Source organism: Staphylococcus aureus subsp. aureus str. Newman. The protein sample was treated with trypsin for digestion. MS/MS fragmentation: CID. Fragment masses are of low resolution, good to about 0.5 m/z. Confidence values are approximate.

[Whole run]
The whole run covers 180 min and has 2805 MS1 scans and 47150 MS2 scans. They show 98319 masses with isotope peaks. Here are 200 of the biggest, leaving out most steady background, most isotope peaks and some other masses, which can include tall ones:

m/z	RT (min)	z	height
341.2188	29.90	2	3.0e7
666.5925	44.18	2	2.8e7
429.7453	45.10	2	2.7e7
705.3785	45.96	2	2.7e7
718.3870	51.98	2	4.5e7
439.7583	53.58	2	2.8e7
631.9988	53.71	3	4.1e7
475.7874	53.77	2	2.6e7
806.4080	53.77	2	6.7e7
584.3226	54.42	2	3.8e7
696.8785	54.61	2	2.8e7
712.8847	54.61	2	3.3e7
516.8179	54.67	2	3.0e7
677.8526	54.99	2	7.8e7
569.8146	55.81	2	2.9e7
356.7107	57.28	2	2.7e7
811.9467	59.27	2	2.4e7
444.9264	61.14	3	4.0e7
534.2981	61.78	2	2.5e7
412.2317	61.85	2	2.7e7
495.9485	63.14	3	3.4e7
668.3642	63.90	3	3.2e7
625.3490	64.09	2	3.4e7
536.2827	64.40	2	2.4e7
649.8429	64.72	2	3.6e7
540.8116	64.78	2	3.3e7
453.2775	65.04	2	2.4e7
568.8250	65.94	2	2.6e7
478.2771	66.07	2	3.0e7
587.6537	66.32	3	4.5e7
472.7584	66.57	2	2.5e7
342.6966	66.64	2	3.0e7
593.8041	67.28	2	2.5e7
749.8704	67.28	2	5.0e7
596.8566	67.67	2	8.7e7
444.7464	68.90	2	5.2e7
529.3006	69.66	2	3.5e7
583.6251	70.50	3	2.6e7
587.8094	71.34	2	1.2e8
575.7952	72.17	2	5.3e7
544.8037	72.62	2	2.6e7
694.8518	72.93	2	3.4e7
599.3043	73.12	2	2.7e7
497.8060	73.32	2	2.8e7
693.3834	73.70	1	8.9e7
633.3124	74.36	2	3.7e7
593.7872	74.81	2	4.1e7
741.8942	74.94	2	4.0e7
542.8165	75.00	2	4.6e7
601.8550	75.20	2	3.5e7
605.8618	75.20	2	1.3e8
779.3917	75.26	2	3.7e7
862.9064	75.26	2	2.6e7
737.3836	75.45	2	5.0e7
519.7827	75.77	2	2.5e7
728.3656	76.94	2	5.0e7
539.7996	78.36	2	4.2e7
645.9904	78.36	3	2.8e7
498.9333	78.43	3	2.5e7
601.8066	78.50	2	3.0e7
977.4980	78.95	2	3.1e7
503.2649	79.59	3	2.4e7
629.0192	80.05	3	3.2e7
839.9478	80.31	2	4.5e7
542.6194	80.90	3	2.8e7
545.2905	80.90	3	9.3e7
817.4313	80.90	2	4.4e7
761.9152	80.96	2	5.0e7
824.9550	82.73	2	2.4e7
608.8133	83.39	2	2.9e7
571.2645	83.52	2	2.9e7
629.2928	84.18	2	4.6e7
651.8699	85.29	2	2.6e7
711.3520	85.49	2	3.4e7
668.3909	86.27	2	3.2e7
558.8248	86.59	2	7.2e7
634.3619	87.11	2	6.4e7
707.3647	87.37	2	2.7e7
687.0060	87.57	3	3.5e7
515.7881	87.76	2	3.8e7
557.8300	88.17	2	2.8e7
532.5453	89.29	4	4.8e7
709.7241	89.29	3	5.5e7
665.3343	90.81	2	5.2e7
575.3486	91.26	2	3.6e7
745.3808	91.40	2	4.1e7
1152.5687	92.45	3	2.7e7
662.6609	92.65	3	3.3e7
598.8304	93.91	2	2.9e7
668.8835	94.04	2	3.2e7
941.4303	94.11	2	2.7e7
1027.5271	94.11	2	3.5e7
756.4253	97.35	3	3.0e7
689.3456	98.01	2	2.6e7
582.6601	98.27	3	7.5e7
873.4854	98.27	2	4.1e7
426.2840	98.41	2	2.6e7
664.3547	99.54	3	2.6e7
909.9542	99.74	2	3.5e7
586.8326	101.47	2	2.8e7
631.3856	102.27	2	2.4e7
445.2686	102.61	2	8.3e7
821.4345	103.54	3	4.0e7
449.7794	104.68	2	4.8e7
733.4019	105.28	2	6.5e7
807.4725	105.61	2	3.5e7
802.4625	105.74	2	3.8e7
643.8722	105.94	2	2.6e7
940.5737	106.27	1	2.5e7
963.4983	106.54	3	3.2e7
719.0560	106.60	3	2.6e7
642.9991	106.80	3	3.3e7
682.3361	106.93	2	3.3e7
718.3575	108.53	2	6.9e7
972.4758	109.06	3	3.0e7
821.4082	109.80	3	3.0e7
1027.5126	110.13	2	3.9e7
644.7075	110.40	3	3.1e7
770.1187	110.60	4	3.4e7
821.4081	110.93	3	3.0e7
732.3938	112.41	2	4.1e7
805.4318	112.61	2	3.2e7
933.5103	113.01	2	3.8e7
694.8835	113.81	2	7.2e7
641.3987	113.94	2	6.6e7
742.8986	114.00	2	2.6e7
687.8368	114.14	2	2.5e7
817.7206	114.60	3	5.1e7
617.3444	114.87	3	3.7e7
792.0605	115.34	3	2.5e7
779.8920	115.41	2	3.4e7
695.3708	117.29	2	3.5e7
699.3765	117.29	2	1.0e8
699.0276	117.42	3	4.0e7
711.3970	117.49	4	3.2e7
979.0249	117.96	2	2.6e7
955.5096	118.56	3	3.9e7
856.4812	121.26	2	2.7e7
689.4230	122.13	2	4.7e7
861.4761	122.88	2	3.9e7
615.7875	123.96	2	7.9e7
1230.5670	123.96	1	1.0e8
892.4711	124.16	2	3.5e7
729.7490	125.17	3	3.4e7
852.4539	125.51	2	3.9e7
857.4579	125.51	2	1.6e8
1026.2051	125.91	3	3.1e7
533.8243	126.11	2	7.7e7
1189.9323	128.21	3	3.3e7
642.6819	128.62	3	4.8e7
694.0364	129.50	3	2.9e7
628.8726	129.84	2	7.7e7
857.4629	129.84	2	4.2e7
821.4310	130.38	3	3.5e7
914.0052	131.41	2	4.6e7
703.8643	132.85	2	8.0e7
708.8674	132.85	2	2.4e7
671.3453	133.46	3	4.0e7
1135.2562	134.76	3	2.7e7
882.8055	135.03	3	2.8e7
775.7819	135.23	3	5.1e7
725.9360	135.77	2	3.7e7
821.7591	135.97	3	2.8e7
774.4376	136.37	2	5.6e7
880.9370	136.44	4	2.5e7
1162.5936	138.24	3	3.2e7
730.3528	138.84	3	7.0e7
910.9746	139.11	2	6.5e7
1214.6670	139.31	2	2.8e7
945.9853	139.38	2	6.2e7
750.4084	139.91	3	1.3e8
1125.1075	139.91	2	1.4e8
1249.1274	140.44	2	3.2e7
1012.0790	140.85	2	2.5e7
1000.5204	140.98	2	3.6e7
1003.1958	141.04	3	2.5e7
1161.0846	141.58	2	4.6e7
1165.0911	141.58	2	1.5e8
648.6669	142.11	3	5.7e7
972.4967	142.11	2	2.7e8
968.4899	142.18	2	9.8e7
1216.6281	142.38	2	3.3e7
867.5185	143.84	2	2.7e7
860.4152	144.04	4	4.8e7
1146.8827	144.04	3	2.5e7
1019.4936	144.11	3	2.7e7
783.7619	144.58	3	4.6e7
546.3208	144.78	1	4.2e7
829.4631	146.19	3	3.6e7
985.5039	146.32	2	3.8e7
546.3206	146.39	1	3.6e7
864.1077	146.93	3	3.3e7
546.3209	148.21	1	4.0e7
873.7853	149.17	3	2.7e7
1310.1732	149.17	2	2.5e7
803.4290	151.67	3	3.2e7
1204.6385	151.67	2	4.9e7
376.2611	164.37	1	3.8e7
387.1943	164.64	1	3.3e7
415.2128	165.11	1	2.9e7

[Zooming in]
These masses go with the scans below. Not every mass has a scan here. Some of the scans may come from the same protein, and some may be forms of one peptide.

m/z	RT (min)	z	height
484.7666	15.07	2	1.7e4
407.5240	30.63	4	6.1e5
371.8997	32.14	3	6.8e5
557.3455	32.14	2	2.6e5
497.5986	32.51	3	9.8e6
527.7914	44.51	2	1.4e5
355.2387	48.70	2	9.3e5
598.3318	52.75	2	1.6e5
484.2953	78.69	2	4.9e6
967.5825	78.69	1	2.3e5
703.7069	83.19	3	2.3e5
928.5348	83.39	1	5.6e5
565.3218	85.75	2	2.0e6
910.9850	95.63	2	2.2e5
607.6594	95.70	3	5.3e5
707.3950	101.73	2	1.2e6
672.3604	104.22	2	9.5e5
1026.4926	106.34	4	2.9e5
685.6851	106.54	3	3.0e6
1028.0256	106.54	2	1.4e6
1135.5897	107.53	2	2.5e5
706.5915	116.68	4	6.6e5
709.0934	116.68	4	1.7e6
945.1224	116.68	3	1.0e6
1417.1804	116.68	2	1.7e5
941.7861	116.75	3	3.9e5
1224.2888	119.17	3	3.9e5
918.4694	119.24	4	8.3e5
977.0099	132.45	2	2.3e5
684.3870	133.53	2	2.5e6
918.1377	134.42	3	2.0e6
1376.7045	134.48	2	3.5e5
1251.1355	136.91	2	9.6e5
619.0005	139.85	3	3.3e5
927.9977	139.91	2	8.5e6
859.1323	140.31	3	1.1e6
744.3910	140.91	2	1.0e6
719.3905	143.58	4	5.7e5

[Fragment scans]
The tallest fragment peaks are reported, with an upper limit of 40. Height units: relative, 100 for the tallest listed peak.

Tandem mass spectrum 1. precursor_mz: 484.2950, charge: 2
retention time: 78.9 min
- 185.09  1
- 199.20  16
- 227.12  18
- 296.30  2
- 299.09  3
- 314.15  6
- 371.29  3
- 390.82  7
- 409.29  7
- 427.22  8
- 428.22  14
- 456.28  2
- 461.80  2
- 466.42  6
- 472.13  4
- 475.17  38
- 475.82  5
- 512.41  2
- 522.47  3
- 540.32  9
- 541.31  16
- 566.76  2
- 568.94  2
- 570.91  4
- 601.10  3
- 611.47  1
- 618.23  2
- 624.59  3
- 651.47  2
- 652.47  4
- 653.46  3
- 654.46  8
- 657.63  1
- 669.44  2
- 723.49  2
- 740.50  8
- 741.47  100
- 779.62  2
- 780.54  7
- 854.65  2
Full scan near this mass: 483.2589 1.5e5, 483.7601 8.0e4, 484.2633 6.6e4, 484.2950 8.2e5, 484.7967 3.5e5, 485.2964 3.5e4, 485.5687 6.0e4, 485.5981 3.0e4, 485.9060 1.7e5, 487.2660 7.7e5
Ions assigned: 185.09 -> y1; 314.15 -> y2; 427.22 -> y3; 540.32 -> y4; 740.50 -> y6; 428.22 -> b5; 541.31 -> b6; 654.46 -> b7; 409.29 -> y3-H2O; 780.54 -> y7-NH3; 475.17 -> prec-H2O^2
What it could be:
* GIGSLLLER(+10) | 99%
Protein: GNAT family N-acetyltransferase (G0Z46_13380, A0A6G4QII3)

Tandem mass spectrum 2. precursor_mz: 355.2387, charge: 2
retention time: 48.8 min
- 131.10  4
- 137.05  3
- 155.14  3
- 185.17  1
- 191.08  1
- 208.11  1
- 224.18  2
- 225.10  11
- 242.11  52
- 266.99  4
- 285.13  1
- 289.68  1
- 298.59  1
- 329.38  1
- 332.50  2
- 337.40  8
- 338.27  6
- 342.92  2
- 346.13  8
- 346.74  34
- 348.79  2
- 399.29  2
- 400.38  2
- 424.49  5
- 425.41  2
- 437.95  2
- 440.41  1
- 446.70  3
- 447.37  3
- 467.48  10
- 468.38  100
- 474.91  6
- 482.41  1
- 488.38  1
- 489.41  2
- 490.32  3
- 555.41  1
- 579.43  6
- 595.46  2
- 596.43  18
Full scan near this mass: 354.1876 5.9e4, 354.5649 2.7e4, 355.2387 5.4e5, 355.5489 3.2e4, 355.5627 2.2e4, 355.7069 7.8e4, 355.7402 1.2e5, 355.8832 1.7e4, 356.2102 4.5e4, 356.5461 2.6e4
Ions assigned: 155.14 -> y1; 468.38 -> y4; 137.05 -> y1-H2O; 225.10 -> y2-NH3 or b3-NH3; 242.11 -> y2 or b3; 337.40 -> b4-H2O or y3-H2O
What it could be:
* ALGILSK(+8) | 75%
* anything else | 25%
Protein: Uncharacterized protein (SAP048A_011, D2J8U6), if the peptide is right

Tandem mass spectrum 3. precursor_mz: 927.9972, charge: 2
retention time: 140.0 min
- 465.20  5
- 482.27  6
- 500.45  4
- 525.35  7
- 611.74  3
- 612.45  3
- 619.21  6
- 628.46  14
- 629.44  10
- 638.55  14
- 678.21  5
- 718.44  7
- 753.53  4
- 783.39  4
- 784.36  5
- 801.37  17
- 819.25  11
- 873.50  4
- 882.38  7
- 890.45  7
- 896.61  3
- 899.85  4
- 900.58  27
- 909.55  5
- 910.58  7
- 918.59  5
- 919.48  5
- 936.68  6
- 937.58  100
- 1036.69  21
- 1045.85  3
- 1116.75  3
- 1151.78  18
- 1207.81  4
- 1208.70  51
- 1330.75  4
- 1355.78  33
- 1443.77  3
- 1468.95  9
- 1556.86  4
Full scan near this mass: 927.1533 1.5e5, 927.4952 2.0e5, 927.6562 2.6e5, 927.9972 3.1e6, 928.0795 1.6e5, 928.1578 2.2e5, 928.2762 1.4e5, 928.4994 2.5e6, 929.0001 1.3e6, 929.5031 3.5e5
Ions assigned: 525.35 -> y4; 638.55 -> y5; 753.53 -> y6; 937.58 -> y8; 1036.69 -> y9; 1151.78 -> y10; 1208.70 -> y11; 1355.78 -> y12; 1468.95 -> y13; 500.45 -> b5; 918.59 -> b9; 1330.75 -> b13; 1443.77 -> b14; 1556.86 -> b15; 482.27 -> b5-H2O; 801.37 -> b8-H2O; 900.58 -> b9-H2O; 890.45 -> a9; 819.25 -> b8 or y15-H2O^2
What it could be:
* SIGELFGDVPSDILLNR(+10) | 99%
Protein: Probable glycine dehydrogenase (decarboxylating) subunit 1 (gcvPA, P64217)

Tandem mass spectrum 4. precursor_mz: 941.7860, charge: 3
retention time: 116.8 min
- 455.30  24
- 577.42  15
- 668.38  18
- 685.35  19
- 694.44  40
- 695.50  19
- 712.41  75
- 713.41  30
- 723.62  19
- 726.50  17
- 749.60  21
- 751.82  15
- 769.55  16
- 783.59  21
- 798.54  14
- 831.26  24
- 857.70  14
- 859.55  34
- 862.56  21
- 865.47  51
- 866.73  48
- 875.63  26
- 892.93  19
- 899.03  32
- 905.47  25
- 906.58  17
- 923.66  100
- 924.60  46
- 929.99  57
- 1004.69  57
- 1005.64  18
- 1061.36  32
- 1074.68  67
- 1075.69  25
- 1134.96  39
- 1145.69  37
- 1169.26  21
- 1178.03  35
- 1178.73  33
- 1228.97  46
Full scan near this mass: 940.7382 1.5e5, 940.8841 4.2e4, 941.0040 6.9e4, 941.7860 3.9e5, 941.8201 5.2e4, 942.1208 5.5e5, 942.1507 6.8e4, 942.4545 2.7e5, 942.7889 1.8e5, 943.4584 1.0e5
Ions assigned: 577.42 -> y5; 1074.68 -> y10; 1145.69 -> y11; 723.62 -> y13^2; 862.56 -> y15^2; 1004.69 -> y19^2; 1061.36 -> y20^2; 1134.96 -> y21^2; 1178.03 -> y22^2; 1228.97 -> y23^2; 865.47 -> y24^3; 899.03 -> y25^3; 875.63 -> b16^2; 1169.26 -> y22-H2O^2; 685.35 -> b6-H2O; 1075.69 -> y10+i
What it could be:
* ETHTSFLGAGVYDHYAPSVVDAMISR | 90%
Protein: Probable glycine dehydrogenase (decarboxylating) subunit 1 (gcvPA, P64217)

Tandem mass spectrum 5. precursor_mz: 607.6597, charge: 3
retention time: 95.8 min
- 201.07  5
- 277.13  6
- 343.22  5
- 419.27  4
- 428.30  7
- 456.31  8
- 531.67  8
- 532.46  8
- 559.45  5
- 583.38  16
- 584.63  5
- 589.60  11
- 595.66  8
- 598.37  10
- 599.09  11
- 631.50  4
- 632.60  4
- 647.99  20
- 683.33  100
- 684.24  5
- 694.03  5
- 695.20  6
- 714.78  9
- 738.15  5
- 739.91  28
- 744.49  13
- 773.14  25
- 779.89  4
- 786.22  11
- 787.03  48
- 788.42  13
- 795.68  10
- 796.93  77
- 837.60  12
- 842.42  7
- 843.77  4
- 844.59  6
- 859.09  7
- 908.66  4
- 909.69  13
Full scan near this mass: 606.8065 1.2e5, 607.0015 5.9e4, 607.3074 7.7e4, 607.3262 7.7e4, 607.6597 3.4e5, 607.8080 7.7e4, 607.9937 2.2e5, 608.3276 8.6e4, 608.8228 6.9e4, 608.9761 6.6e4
Ions assigned: 908.66 -> y7; 583.38 -> y10^2; 647.99 -> y11^2; 683.33 -> y12^2; 739.91 -> y13^2; 796.93 -> y14^2; 343.22 -> b3; 456.31 -> b4; 842.42 -> b8; 559.45 -> y4-H2O; 844.59 -> y15-H2O^2; 201.07 -> a2
What it could be:
* DLNIAEGEAETTLLR(+10)R(+10) | 99%
Protein: Probable glycine dehydrogenase (decarboxylating) subunit 1 (gcvPA, P64217)

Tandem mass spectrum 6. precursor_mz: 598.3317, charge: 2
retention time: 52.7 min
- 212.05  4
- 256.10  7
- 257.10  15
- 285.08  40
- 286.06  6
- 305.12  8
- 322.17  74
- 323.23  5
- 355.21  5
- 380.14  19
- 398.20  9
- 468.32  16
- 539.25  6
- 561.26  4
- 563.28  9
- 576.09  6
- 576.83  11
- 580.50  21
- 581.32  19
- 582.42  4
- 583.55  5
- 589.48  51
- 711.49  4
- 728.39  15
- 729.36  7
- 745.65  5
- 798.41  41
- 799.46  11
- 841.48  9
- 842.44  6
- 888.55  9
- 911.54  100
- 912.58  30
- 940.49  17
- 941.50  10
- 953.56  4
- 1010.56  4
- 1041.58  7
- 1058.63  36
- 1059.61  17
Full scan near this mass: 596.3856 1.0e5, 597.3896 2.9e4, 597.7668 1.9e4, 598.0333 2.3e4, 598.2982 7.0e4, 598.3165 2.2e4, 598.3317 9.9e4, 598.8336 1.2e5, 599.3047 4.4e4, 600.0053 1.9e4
Ions assigned: 256.10 -> y2; 355.21 -> y3; 468.32 -> y4; 711.49 -> y6; 798.41 -> y7; 911.54 -> y8; 1058.63 -> y9; 285.08 -> b2; 398.20 -> b3; 728.39 -> b6; 841.48 -> b7; 940.49 -> b8; 380.14 -> b3-H2O; 257.10 -> a2; 589.48 -> prec-H2O^2; 729.36 -> b6+i; 799.46 -> y7+i; 842.44 -> b7+i; 912.58 -> y8+i; 941.50 -> b8+i; 1059.61 -> y9+i
What it could be:
* HFISQDIVTK(+8) | 99%
Protein: Helicase loader DnaB (dnaB, A0A8G2M768)

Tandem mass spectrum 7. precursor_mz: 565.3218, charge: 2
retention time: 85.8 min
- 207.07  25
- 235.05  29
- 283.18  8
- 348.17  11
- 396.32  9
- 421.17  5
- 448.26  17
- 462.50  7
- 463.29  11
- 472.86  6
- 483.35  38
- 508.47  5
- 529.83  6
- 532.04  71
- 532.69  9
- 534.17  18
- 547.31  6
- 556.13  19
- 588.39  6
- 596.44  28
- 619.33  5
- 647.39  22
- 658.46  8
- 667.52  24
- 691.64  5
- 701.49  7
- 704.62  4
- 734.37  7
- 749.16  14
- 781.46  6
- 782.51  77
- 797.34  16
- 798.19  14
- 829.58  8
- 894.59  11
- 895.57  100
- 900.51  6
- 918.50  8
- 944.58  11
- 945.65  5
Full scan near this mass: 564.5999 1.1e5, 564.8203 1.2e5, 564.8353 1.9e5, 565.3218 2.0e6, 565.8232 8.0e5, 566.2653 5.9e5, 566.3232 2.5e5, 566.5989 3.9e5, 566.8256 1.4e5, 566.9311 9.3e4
Ions assigned: 283.18 -> y3; 396.32 -> y4; 483.35 -> y5; 596.44 -> y6; 667.52 -> y7; 782.51 -> y8; 895.57 -> y9; 448.26 -> y9^2; 529.83 -> y10^2; 235.05 -> b2; 348.17 -> b3; 463.29 -> b4; 534.17 -> b5; 647.39 -> b6; 734.37 -> b7; 918.50 -> b9; 829.58 -> b8-H2O; 900.51 -> b9-H2O; 207.07 -> a2; 619.33 -> a6
What it could be:
* AYIDAISIAGK(+8) | 99%
Protein: FMN-dependent NADH:quinone oxidoreductase (azoR, Q99X11)

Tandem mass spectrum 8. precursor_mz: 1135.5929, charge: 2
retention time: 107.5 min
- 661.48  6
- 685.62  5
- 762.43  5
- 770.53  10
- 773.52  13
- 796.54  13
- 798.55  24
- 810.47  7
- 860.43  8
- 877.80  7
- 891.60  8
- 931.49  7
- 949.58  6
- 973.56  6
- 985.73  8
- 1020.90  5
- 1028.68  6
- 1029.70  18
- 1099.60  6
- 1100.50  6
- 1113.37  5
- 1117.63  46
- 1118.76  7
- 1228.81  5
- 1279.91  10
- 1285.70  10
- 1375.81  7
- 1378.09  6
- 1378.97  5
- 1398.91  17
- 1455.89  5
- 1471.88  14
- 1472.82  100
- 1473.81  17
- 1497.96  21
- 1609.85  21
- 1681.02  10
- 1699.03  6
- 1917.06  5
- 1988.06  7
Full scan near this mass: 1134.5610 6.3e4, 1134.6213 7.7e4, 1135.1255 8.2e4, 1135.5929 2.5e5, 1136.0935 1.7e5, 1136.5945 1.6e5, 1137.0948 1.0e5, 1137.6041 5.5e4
Ions assigned: 773.52 -> y8; 985.73 -> y10; 1228.81 -> y12; 1375.81 -> y13; 1472.82 -> y14; 1609.85 -> y15; 891.60 -> y17^2; 1029.70 -> y19^2; 661.48 -> b6; 798.55 -> b7; 1285.70 -> b11; 1398.91 -> b12; 1497.96 -> b13; 1699.03 -> b15; 1917.06 -> b17; 1988.06 -> b18; 1455.89 -> y14-NH3; 796.54 -> y15-H2O^2; 877.80 -> b8-H2O; 770.53 -> a7; 1681.02 -> y16 or b15-H2O; 1473.81 -> y14+i
What it could be:
* VLYITAHPFNELVSNSMAAGK(+8) | 99%
Protein: FMN-dependent NADH:quinone oxidoreductase (azoR, Q99X11)

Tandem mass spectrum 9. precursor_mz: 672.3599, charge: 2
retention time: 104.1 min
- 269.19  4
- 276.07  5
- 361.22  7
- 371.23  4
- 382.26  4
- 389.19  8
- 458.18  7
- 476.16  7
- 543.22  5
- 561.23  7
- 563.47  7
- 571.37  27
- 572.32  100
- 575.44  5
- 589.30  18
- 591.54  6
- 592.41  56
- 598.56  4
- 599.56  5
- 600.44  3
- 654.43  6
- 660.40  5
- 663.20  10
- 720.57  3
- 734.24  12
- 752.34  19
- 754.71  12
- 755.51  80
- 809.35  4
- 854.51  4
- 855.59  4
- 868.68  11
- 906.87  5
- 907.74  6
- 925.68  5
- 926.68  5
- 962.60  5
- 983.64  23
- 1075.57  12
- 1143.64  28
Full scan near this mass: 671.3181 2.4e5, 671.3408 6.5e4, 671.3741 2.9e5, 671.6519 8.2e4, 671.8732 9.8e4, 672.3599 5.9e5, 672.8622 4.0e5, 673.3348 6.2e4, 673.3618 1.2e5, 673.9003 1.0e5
Ions assigned: 269.19 -> y2; 382.26 -> y3; 592.41 -> y5; 755.51 -> y6; 868.68 -> y7; 983.64 -> y8; 1143.64 -> y9; 572.32 -> y9^2; 361.22 -> b3; 476.16 -> b4; 589.30 -> b5; 752.34 -> b6; 962.60 -> b8; 1075.57 -> b9; 575.44 -> y5-NH3; 458.18 -> b4-H2O; 571.37 -> b5-H2O; 734.24 -> b6-H2O; 561.23 -> a5; 663.20 -> prec-H2O^2
What it could be:
* SIC(cam)DIYPLLNK(+8) | 99%
Protein: Cmp binding factor 1 (NWMN_1734, A0A0H3KHB0)

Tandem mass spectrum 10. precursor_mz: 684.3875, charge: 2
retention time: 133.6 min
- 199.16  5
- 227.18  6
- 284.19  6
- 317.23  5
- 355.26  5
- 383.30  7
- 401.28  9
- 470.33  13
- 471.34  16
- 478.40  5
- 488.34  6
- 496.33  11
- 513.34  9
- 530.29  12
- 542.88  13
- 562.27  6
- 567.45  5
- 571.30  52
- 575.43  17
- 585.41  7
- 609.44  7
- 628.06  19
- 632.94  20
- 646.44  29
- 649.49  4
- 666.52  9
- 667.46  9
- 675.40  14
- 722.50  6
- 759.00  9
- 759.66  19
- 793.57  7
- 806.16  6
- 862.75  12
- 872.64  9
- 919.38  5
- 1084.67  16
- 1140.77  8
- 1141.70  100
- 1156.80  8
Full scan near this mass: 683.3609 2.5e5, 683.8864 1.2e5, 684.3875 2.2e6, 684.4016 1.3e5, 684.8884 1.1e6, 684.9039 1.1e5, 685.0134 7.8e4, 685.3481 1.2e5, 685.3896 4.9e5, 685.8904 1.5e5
Ions assigned: 488.34 -> y4; 575.43 -> y5; 646.44 -> y6; 759.66 -> y7; 872.64 -> y8; 1084.67 -> y10; 542.88 -> y10^2; 1141.70 -> y11; 571.30 -> y11^2; 628.06 -> y12^2; 227.18 -> b2; 284.19 -> b3; 496.33 -> b5; 609.44 -> b6; 722.50 -> b7; 793.57 -> b8; 1156.80 -> b11; 470.33 -> y4-H2O; 471.34 -> y4-NH3; 478.40 -> b5-H2O; 862.75 -> b9-H2O; 199.16 -> a2; 675.40 -> prec-H2O^2
What it could be:
* LIGPDLLASFEGK(+8) | 99%
Protein: Phosphoribosylglycinamide formyltransferase (purN, A0A0H3KC25)

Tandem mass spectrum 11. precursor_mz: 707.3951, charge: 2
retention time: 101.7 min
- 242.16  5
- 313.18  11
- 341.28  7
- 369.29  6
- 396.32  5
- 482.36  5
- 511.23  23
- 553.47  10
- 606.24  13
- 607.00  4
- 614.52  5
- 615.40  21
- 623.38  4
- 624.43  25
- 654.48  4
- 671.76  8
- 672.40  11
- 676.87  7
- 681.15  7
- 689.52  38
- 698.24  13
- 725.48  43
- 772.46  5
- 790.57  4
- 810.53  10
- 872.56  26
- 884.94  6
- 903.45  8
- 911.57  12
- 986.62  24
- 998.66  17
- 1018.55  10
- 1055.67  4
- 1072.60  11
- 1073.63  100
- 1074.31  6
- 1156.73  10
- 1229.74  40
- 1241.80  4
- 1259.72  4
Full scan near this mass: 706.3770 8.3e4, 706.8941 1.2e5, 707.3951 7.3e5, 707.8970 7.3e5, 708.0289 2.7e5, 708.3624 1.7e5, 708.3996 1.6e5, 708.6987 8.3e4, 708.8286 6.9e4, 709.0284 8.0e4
Ions assigned: 396.32 -> y3; 511.23 -> y4; 624.43 -> y5; 725.48 -> y6; 872.56 -> y7; 986.62 -> y8; 1073.63 -> y9; 1229.74 -> y11; 615.40 -> y11^2; 242.16 -> b3; 341.28 -> b4; 689.52 -> b7; 790.57 -> b8; 903.45 -> b9; 1018.55 -> b10; 1259.72 -> b12; 1055.67 -> y9-H2O; 672.40 -> b7-NH3; 772.46 -> b8-H2O; 1241.80 -> b12-H2O; 313.18 -> a4; 698.24 -> prec-H2O^2
What it could be:
* AIGVSNFTLDQLK(+8) | 99%
Protein: Aldo/keto reductase family protein (NWMN_0572, A0A0H3KB88)

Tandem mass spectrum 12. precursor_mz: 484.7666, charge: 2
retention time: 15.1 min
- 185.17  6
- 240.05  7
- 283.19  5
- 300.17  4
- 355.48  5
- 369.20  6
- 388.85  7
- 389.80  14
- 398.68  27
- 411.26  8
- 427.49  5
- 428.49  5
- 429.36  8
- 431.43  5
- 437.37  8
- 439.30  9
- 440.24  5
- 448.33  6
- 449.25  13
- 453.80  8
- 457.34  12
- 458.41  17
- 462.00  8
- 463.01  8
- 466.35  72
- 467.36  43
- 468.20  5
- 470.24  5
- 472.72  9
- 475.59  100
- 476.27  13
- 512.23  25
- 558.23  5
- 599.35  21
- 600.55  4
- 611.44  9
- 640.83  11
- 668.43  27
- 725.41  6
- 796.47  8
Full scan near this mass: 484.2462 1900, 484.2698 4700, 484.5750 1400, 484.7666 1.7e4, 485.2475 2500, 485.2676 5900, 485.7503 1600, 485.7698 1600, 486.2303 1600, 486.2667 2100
Ions assigned: 411.26 -> y4; 512.23 -> y5; 611.44 -> y6; 668.43 -> y7; 796.47 -> y8; 398.68 -> y8^2; 449.25 -> y9^2; 457.34 -> b5; 558.23 -> b6; 389.80 -> y8-H2O^2; 283.19 -> b3-H2O; 439.30 -> b5-H2O; 475.59 -> prec-H2O^2
What it could be:
* ATQGVTAQGK(+8) | 99%
Protein: Cmp binding factor 1 (NWMN_1734, A0A0H3KHB0)

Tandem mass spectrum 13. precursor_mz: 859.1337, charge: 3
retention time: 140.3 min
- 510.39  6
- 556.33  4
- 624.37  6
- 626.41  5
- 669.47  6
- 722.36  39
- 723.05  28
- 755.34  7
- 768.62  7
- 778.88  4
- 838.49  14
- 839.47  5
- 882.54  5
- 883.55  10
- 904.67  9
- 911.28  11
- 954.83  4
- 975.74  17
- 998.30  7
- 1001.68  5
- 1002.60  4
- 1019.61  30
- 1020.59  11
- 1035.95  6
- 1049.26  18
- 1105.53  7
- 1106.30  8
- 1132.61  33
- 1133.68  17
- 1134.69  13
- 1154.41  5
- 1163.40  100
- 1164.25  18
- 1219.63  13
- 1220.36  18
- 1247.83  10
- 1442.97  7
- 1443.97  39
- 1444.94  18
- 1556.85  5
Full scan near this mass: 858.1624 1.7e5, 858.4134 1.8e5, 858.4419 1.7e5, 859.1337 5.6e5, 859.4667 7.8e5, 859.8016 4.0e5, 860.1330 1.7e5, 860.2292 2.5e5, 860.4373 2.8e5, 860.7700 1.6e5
Ions assigned: 556.33 -> y5; 669.47 -> y6; 768.62 -> y7; 883.55 -> y8; 1247.83 -> y11; 624.37 -> y11^2; 1443.97 -> y13; 722.36 -> y13^2; 911.28 -> y16^2; 975.74 -> y17^2; 1049.26 -> y18^2; 1105.53 -> y19^2; 1163.40 -> y20^2; 1219.63 -> y21^2; 626.41 -> b5; 755.34 -> b6; 1132.61 -> b9; 904.67 -> b15^2; 1154.41 -> y20-H2O^2; 1019.61 -> y9 or b8; 1133.68 -> b9+i; 1444.94 -> y13+i
What it could be:
* HIDLFETYIPVIDK(+8)DVLTGWGK(+8) | 99%
Protein: FMN-dependent NADH:quinone oxidoreductase (azoR, Q99X11)

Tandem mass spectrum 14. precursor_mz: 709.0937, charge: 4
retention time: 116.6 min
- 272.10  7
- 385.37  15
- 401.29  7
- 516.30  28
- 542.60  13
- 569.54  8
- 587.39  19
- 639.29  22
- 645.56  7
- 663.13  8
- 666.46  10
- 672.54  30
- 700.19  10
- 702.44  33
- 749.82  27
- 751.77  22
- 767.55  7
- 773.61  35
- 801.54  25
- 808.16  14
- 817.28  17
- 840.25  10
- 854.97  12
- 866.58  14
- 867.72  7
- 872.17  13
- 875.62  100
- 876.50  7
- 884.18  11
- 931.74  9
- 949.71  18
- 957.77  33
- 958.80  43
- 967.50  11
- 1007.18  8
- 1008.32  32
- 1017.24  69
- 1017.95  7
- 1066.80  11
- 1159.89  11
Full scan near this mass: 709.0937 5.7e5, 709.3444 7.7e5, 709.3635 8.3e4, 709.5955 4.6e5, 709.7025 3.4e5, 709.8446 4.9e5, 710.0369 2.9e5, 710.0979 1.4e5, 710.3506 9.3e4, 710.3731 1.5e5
Ions assigned: 272.10 -> y2; 385.37 -> y3; 516.30 -> y4; 587.39 -> y5; 702.44 -> y6; 801.54 -> y7; 401.29 -> y7^2; 840.25 -> b15^2; 875.62 -> b16^2; 967.50 -> b18^2; 645.56 -> b18^3; 1017.24 -> b19^2; 1159.89 -> b22^2; 773.61 -> b22^3; 854.97 -> b24^3; 884.18 -> b25^3; 866.58 -> b16-H2O^2; 958.80 -> b18-H2O^2; 1008.32 -> b19-H2O^2
What it could be:
* ETHTSFLGAGVYDHYAPSVVDAMISR(+10) | 90%
Protein: Probable glycine dehydrogenase (decarboxylating) subunit 1 (gcvPA, P64217)

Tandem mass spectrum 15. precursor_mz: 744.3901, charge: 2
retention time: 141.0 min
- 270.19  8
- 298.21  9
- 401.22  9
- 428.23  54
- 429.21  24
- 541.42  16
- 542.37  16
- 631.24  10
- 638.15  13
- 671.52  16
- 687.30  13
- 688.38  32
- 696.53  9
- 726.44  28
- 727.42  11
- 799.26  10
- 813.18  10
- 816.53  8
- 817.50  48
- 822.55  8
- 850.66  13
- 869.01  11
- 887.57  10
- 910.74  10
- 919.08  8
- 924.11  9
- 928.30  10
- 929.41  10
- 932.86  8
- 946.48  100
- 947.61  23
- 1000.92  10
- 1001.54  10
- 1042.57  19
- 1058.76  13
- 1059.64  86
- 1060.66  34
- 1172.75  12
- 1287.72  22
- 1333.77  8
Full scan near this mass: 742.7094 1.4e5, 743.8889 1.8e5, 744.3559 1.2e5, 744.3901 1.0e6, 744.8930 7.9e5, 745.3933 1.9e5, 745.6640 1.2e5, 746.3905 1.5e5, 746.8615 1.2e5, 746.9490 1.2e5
Ions assigned: 270.19 -> y2; 428.23 -> y4; 541.42 -> y5; 688.38 -> y6; 817.50 -> y7; 946.48 -> y8; 1059.64 -> y9; 1172.75 -> y10; 1287.72 -> y11; 542.37 -> b5; 671.52 -> b6; 1333.77 -> b12; 298.21 -> b3-H2O; 401.22 -> a4; 1042.57 -> b9-H2O or y9-NH3
What it could be:
* LSDILEEFLSADK(+8) | 99%
Protein: FMN-dependent NADH:quinone oxidoreductase (azoR, Q99X11)

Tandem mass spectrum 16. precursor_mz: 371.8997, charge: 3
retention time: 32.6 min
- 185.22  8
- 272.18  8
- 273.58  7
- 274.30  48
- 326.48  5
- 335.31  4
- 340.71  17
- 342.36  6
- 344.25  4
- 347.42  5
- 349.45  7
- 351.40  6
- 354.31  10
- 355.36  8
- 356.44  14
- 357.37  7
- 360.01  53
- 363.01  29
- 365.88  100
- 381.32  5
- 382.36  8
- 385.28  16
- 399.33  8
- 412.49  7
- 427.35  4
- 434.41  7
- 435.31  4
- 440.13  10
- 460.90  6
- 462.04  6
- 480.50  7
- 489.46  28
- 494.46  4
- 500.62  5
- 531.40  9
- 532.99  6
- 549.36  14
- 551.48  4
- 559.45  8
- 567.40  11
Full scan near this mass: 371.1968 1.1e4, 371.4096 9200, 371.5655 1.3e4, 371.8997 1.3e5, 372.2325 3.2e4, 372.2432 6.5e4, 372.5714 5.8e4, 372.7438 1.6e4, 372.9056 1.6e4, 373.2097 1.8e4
Ions assigned: 434.41 -> y3; 274.30 -> y4^2; 382.36 -> y6^2; 440.13 -> y7^2; 489.46 -> y8^2; 567.40 -> b5; 340.71 -> b6^2; 549.36 -> b5-H2O; 365.88 -> prec-H2O^3
What it could be:
* K(+8)VDTDILR(+10)K(+8) | 95%
Protein: Lipid II isoglutaminyl synthase (glutamine-hydrolyzing) subunit MurT (murT, A0A0H3KHJ5)

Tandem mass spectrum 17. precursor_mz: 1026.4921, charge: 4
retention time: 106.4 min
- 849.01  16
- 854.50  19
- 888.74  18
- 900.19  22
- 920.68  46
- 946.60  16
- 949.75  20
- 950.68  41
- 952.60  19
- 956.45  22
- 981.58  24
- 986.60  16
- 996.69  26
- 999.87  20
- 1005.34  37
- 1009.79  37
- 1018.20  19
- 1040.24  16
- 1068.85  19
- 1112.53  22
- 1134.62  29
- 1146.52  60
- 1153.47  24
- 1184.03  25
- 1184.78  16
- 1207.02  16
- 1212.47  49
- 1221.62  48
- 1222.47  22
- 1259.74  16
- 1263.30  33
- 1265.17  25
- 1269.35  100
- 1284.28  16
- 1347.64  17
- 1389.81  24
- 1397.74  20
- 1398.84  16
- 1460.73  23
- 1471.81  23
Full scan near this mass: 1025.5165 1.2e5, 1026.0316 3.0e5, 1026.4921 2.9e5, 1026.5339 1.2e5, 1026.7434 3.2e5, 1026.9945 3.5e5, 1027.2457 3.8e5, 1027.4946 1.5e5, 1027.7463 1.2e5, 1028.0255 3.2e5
Ions assigned: 854.50 -> y7; 1460.73 -> y13; 1153.47 -> y21^2; 1389.81 -> y26^2; 900.19 -> b17^2; 950.68 -> b18^2; 849.01 -> b24^3; 1221.62 -> b35^3
What it could be:
* YK(+8)GIDAIGQAYHSGDTITGSTVHYVDSGMDTGEIIEQR(+10) | 75%
* anything else | 25%
Protein: Phosphoribosylglycinamide formyltransferase (purN, A0A0H3KC25), if the peptide is right

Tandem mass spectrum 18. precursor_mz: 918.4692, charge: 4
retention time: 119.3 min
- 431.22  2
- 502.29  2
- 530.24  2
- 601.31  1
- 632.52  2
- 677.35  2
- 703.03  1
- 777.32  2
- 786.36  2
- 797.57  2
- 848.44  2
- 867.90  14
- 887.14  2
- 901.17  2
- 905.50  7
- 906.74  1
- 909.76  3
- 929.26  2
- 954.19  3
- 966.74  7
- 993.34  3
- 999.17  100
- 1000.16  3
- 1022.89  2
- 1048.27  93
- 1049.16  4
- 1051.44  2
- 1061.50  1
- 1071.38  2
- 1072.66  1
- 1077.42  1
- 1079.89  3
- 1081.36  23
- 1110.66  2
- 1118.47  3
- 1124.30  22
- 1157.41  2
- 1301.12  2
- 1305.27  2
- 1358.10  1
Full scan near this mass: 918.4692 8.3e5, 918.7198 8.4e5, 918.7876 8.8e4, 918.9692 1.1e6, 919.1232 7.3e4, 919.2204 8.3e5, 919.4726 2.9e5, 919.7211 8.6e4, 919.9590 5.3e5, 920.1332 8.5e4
Ions assigned: 954.19 -> y16^2; 1051.44 -> y18^2; 1079.89 -> y19^2; 848.44 -> y23^3; 867.90 -> y24^3; 966.74 -> y27^3; 999.17 -> y28^3; 1048.27 -> y29^3; 1081.36 -> y30^3; 431.22 -> b4; 677.35 -> b6; 1110.66 -> b11-H2O
What it could be:
* SDVEVFPIALGTNAVGGHNLYPNLDEEQGK(+8)DVVR(+10) | 90%
Protein: Aldo/keto reductase family protein (NWMN_0572, A0A0H3KB88)

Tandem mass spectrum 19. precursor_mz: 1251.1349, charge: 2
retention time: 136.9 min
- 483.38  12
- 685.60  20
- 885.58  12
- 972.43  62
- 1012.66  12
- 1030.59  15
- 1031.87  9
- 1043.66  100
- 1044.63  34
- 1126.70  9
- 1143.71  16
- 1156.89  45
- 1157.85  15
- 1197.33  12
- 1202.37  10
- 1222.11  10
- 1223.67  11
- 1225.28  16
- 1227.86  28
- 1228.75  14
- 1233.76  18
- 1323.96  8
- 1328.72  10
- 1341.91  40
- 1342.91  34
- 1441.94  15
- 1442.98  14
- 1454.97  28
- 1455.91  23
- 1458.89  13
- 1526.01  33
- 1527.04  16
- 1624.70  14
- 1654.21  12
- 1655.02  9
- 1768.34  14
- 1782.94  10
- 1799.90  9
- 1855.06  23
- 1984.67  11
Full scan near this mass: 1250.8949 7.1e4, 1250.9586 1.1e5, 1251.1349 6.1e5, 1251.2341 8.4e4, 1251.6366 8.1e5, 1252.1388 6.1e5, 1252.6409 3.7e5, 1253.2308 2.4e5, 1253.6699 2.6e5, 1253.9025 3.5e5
Ions assigned: 483.38 -> y5; 685.60 -> y7; 885.58 -> y9; 972.43 -> y10; 1043.66 -> y11; 1156.89 -> y12; 1227.86 -> y13; 1341.91 -> y14; 1454.97 -> y15; 1526.01 -> y16; 1654.21 -> y17; 1768.34 -> y18; 1855.06 -> y19; 1458.89 -> b14; 1323.96 -> y14-H2O; 1030.59 -> b10-NH3; 1143.71 -> b11-NH3; 1328.72 -> b13-NH3; 1441.94 -> b14-NH3; 1799.90 -> b18-NH3; 1044.63 -> y11+i; 1157.85 -> y12+i; 1228.75 -> y13+i; 1342.91 -> y14+i; 1442.98 -> b14-NH3+i; 1455.91 -> y15+i; 1527.04 -> y16+i; 1655.02 -> y17+i
What it could be:
* ATSNIC(cam)SNQALNALASSIAMSALGK(+8) | 99%
Protein: Probable glycine dehydrogenase (decarboxylating) subunit 1 (gcvPA, P64217)

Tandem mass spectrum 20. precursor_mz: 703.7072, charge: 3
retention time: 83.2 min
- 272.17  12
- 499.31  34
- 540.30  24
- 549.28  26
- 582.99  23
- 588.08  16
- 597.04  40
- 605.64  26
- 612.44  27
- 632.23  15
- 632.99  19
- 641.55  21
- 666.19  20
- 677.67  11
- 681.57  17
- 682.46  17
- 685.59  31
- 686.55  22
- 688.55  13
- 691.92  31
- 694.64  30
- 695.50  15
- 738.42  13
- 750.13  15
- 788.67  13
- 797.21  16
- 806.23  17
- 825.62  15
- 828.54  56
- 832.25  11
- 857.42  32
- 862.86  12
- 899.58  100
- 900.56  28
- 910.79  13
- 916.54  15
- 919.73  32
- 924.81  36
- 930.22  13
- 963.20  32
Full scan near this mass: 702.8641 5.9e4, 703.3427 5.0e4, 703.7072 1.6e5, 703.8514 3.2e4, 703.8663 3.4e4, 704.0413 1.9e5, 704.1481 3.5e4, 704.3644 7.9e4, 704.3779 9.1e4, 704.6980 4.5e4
Ions assigned: 272.17 -> y2; 499.31 -> y4; 612.44 -> y5; 828.54 -> y7; 899.58 -> y8; 930.22 -> y17^2; 738.42 -> b6; 825.62 -> b7; 549.28 -> b10^2; 641.55 -> b12^2; 806.23 -> b15^2; 862.86 -> b16^2; 919.73 -> b17^2; 963.20 -> b18^2; 682.46 -> y6-NH3; 540.30 -> b10-H2O^2; 597.04 -> b11-H2O^2; 797.21 -> b15-H2O^2; 900.56 -> y8+i
What it could be:
* NK(+8)PNYISGQSIAESLNISR(+10) | 99%
Protein: Bifunctional ligase/repressor BirA (birA, A0A0H3KCT0)

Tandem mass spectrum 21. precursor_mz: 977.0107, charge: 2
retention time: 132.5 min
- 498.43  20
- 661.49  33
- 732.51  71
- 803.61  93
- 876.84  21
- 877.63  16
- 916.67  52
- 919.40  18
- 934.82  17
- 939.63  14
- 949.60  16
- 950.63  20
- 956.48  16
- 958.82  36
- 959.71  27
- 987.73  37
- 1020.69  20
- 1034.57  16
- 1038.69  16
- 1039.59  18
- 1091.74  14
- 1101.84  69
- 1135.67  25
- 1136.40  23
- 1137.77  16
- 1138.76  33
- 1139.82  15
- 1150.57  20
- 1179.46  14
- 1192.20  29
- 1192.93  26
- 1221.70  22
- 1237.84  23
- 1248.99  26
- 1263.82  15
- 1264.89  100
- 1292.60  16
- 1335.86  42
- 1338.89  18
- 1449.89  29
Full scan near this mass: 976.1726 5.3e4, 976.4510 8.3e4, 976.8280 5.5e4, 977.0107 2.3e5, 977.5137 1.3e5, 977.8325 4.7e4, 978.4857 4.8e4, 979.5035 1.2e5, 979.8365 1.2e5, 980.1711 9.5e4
Ions assigned: 498.43 -> y4; 661.49 -> y5; 732.51 -> y6; 803.61 -> y7; 916.67 -> y8; 987.73 -> y9; 1101.84 -> y10; 1264.89 -> y11; 1335.86 -> y12; 1449.89 -> y13; 1150.57 -> b11; 1221.70 -> b12; 1292.60 -> b13; 949.60 -> b9-NH3
What it could be:
* IAGDFNAYNALAAYTVLR(+10) | 99%
Protein: Lipid II isoglutaminyl synthase (glutamine-hydrolyzing) subunit MurT (murT, A0A0H3KHJ5)

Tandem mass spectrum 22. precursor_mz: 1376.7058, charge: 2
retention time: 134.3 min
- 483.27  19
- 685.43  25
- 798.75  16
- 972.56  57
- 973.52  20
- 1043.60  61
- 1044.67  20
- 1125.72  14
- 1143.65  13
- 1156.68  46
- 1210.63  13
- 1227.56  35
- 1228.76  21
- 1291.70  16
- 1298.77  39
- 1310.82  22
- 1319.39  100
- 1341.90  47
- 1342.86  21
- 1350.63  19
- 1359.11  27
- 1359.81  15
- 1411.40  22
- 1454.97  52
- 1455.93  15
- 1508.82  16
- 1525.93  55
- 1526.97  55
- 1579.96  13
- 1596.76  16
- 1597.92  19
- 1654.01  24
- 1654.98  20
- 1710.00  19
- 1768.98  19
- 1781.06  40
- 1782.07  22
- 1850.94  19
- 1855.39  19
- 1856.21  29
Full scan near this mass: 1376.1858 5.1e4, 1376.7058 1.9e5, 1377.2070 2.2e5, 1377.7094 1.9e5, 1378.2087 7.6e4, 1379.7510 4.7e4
Relative to scan 19, this peptide measures about 251.14 Da heavier. The peaks in common include that scan's y7, y10, y11, y12, y14, y15, y16 and y17. Shifted by that mass: that scan's b14 to 1710.00 (b16 here).
Ions assigned: 685.43 -> y7; 798.75 -> y8; 972.56 -> y10; 1043.60 -> y11; 1156.68 -> y12; 1341.90 -> y14; 1454.97 -> y15; 1525.93 -> y16; 1654.01 -> y17; 1319.39 -> y26^2; 1298.77 -> b12; 1596.76 -> b15; 1710.00 -> b16; 1781.06 -> b17; 1210.63 -> b11-NH3; 1579.96 -> b15-NH3; 1850.94 -> b18-NH3; 483.27 -> y5 or a5; 1227.56 -> b11 or y13; 1508.82 -> b14-NH3 or y16-NH3; 973.52 -> y10+i; 1044.67 -> y11+i; 1342.86 -> y14+i; 1455.93 -> y15+i; 1526.97 -> y16+i; 1597.92 -> b15+i; 1654.98 -> y17+i; 1782.07 -> b17+i
What it could be:
* DK(+8)ATSNIC(cam)SNQALNALASSIAMSALGK(+8) | 99%
Protein: Probable glycine dehydrogenase (decarboxylating) subunit 1 (gcvPA, P64217)

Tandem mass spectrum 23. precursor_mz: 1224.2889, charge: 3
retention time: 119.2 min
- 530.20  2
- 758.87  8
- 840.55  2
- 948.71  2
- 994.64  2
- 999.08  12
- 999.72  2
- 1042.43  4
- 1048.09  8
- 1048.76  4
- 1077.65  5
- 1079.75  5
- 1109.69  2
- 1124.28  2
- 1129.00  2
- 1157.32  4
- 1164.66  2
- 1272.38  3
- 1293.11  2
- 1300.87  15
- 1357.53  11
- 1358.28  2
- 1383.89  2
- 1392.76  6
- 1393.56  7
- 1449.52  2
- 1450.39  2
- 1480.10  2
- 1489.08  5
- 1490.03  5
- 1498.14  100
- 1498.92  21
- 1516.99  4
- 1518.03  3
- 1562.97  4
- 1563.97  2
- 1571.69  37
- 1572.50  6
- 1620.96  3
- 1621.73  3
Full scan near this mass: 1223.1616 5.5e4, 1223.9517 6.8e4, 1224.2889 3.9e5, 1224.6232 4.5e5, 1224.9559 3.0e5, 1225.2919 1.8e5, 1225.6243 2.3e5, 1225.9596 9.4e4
Same neutral mass as scan 18, at another charge and at about the same time. Shared peaks include scan 18's y19^2, y28^3 and y29^3.
Ions assigned: 1077.65 -> y9; 1516.99 -> y13; 758.87 -> y13^2; 840.55 -> y14^2; 1079.75 -> y19^2; 1129.00 -> y20^2; 1272.38 -> y23^2; 1300.87 -> y24^2; 1357.53 -> y25^2; 1392.76 -> y26^2; 1449.52 -> y27^2; 1498.14 -> y28^2; 999.08 -> y28^3; 1571.69 -> y29^2; 1048.09 -> y29^3; 1620.96 -> y30^2; 530.20 -> b5; 1518.03 -> y13+i
What it could be:
* SDVEVFPIALGTNAVGGHNLYPNLDEEQGK(+8)DVVR(+10) | 90%
Protein: Aldo/keto reductase family protein (NWMN_0572, A0A0H3KB88)

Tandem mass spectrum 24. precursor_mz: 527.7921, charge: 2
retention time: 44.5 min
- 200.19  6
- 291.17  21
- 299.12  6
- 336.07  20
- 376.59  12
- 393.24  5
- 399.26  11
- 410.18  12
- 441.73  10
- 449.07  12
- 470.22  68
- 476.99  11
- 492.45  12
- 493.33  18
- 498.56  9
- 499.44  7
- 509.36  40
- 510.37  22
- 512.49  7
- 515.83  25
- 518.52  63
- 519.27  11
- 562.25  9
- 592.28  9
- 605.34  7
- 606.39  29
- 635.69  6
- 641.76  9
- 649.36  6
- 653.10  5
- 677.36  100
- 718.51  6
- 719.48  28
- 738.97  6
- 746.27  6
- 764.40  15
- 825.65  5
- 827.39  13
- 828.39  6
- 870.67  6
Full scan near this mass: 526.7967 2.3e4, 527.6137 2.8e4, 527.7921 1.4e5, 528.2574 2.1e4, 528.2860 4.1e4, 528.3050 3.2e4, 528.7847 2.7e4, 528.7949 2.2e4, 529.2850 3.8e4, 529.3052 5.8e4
Ions assigned: 291.17 -> y2; 493.33 -> y4; 606.39 -> y5; 719.48 -> y6; 470.22 -> y8^2; 336.07 -> b3; 449.07 -> b4; 562.25 -> b5; 649.36 -> b6; 764.40 -> b7; 746.27 -> b7-H2O; 441.73 -> y7^2 or b8-H2O^2; 518.52 -> prec-H2O^2
What it could be:
* DGYLLSDK(+8)K(+8) | 99%
Protein: DUF5067 domain-containing protein (NWMN_0753, A0A0H3K6U8)

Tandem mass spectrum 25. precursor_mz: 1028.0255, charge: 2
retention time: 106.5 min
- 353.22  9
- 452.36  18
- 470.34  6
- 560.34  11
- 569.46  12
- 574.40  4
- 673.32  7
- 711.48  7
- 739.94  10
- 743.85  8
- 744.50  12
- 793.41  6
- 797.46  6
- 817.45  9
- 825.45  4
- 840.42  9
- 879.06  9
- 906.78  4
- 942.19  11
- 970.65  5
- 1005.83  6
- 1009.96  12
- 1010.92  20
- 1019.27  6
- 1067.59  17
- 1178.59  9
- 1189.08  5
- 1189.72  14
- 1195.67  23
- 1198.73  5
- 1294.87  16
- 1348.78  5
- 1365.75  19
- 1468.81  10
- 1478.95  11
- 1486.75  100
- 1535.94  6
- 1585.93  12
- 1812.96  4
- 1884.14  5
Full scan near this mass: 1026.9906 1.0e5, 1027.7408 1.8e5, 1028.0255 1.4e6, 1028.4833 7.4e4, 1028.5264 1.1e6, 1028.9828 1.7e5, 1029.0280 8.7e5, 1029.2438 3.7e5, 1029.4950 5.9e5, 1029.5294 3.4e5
Ions assigned: 574.40 -> y5; 711.48 -> y6; 840.42 -> y7; 1067.59 -> y9; 1195.67 -> y10; 1294.87 -> y11; 1365.75 -> y12; 1478.95 -> y13; 739.94 -> y13^2; 797.46 -> y14^2; 879.06 -> y15^2; 1178.59 -> y10-NH3; 1348.78 -> y12-NH3; 560.34 -> b5-NH3; 673.32 -> b6-NH3; 744.50 -> b7-NH3; 970.65 -> b9-H2O; 1198.73 -> b11-NH3; 1535.94 -> b14-NH3; 1812.96 -> b16-NH3; 1884.14 -> b17-NH3; 942.19 -> b17-H2O^2; 1019.27 -> prec-H2O^2
What it could be:
* QGIYDIAVQNIEHANYAK(+8) | 99%
Protein: Probable glycine dehydrogenase (decarboxylating) subunit 1 (gcvPA, P64217)

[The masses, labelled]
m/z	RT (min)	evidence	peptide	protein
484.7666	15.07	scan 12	ATQGVTAQGK(+8)	Cmp binding factor 1 (A0A0H3KHB0)
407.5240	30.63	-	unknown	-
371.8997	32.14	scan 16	K(+8)VDTDILR(+10)K(+8)	murT
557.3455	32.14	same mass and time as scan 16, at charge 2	K(+8)VDTDILR(+10)K(+8)	murT
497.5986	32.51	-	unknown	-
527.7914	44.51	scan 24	DGYLLSDK(+8)K(+8)	DUF5067 domain-containing protein (A0A0H3K6U8)
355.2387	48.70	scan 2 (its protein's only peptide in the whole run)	ALGILSK(+8) (uncertain)	Uncharacterized protein (D2J8U6), if the peptide is right (rests on one peptide)
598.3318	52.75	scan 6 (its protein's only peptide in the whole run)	HFISQDIVTK(+8)	dnaB (rests on one peptide)
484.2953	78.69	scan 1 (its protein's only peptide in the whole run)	GIGSLLLER(+10)	GNAT family N-acetyltransferase (A0A6G4QII3) (rests on one peptide)
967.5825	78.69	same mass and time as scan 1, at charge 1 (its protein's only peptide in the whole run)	GIGSLLLER(+10)	GNAT family N-acetyltransferase (A0A6G4QII3) (rests on one peptide)
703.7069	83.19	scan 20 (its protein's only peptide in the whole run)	NK(+8)PNYISGQSIAESLNISR(+10)	birA (rests on one peptide)
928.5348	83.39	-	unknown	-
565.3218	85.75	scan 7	AYIDAISIAGK(+8)	azoR
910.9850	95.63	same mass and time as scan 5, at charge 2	DLNIAEGEAETTLLR(+10)R(+10)	gcvPA
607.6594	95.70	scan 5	DLNIAEGEAETTLLR(+10)R(+10)	gcvPA
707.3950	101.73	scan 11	AIGVSNFTLDQLK(+8)	Aldo/keto reductase family protein (A0A0H3KB88)
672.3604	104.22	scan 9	SIC(cam)DIYPLLNK(+8)	Cmp binding factor 1 (A0A0H3KHB0)
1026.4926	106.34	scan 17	YK(+8)GIDAIGQAYHSGDTITGSTVHYVDSGMDTGEIIEQR(+10) (uncertain)	purN, if the peptide is right
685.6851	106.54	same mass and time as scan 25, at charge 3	QGIYDIAVQNIEHANYAK(+8)	gcvPA
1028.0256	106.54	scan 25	QGIYDIAVQNIEHANYAK(+8)	gcvPA
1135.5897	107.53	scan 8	VLYITAHPFNELVSNSMAAGK(+8)	azoR
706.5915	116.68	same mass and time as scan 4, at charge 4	ETHTSFLGAGVYDHYAPSVVDAMISR	gcvPA
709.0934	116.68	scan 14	ETHTSFLGAGVYDHYAPSVVDAMISR(+10)	gcvPA
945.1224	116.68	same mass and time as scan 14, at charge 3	ETHTSFLGAGVYDHYAPSVVDAMISR(+10)	gcvPA
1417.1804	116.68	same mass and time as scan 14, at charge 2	ETHTSFLGAGVYDHYAPSVVDAMISR(+10)	gcvPA
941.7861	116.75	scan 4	ETHTSFLGAGVYDHYAPSVVDAMISR	gcvPA
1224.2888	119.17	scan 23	SDVEVFPIALGTNAVGGHNLYPNLDEEQGK(+8)DVVR(+10)	Aldo/keto reductase family protein (A0A0H3KB88)
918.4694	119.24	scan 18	SDVEVFPIALGTNAVGGHNLYPNLDEEQGK(+8)DVVR(+10)	Aldo/keto reductase family protein (A0A0H3KB88)
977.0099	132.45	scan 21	IAGDFNAYNALAAYTVLR(+10)	murT
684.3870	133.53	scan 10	LIGPDLLASFEGK(+8)	purN
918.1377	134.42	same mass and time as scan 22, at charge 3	DK(+8)ATSNIC(cam)SNQALNALASSIAMSALGK(+8)	gcvPA
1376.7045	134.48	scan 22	DK(+8)ATSNIC(cam)SNQALNALASSIAMSALGK(+8)	gcvPA
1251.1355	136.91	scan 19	ATSNIC(cam)SNQALNALASSIAMSALGK(+8)	gcvPA
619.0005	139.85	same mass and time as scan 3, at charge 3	SIGELFGDVPSDILLNR(+10)	gcvPA
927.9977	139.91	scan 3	SIGELFGDVPSDILLNR(+10)	gcvPA
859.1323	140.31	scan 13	HIDLFETYIPVIDK(+8)DVLTGWGK(+8)	azoR
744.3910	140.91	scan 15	LSDILEEFLSADK(+8)	azoR
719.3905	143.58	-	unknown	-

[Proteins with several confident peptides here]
- Scans 3, 4, 5, 14, 19, 22 and 25: 6 peptides of Probable glycine dehydrogenase (decarboxylating) subunit 1 (gcvPA, P64217). These scans cover residues 24-56, 68-93 and 323-367 of its 448 residues.
- Scans 7, 8, 13 and 15: 4 peptides of FMN-dependent NADH:quinone oxidoreductase (azoR, Q99X11). These scans cover residues 4-24, 41-62, 80-92 and 110-120 of its 208 residues.
- Scans 9 and 12: 2 peptides of Cmp binding factor 1 (NWMN_1734, A0A0H3KHB0). These scans cover residues 22-31 and 172-182 of its 313 residues.
- Scans 11, 18 and 23: 2 peptides of Aldo/keto reductase family protein (NWMN_0572, A0A0H3KB88). These scans cover residues 10-43 and 153-165 of its 312 residues.
- Scans 16 and 21: 2 peptides of Lipid II isoglutaminyl synthase (glutamine-hydrolyzing) subunit MurT (murT, A0A0H3KHJ5). These scans cover residues 34-42 and 259-276 of its 437 residues.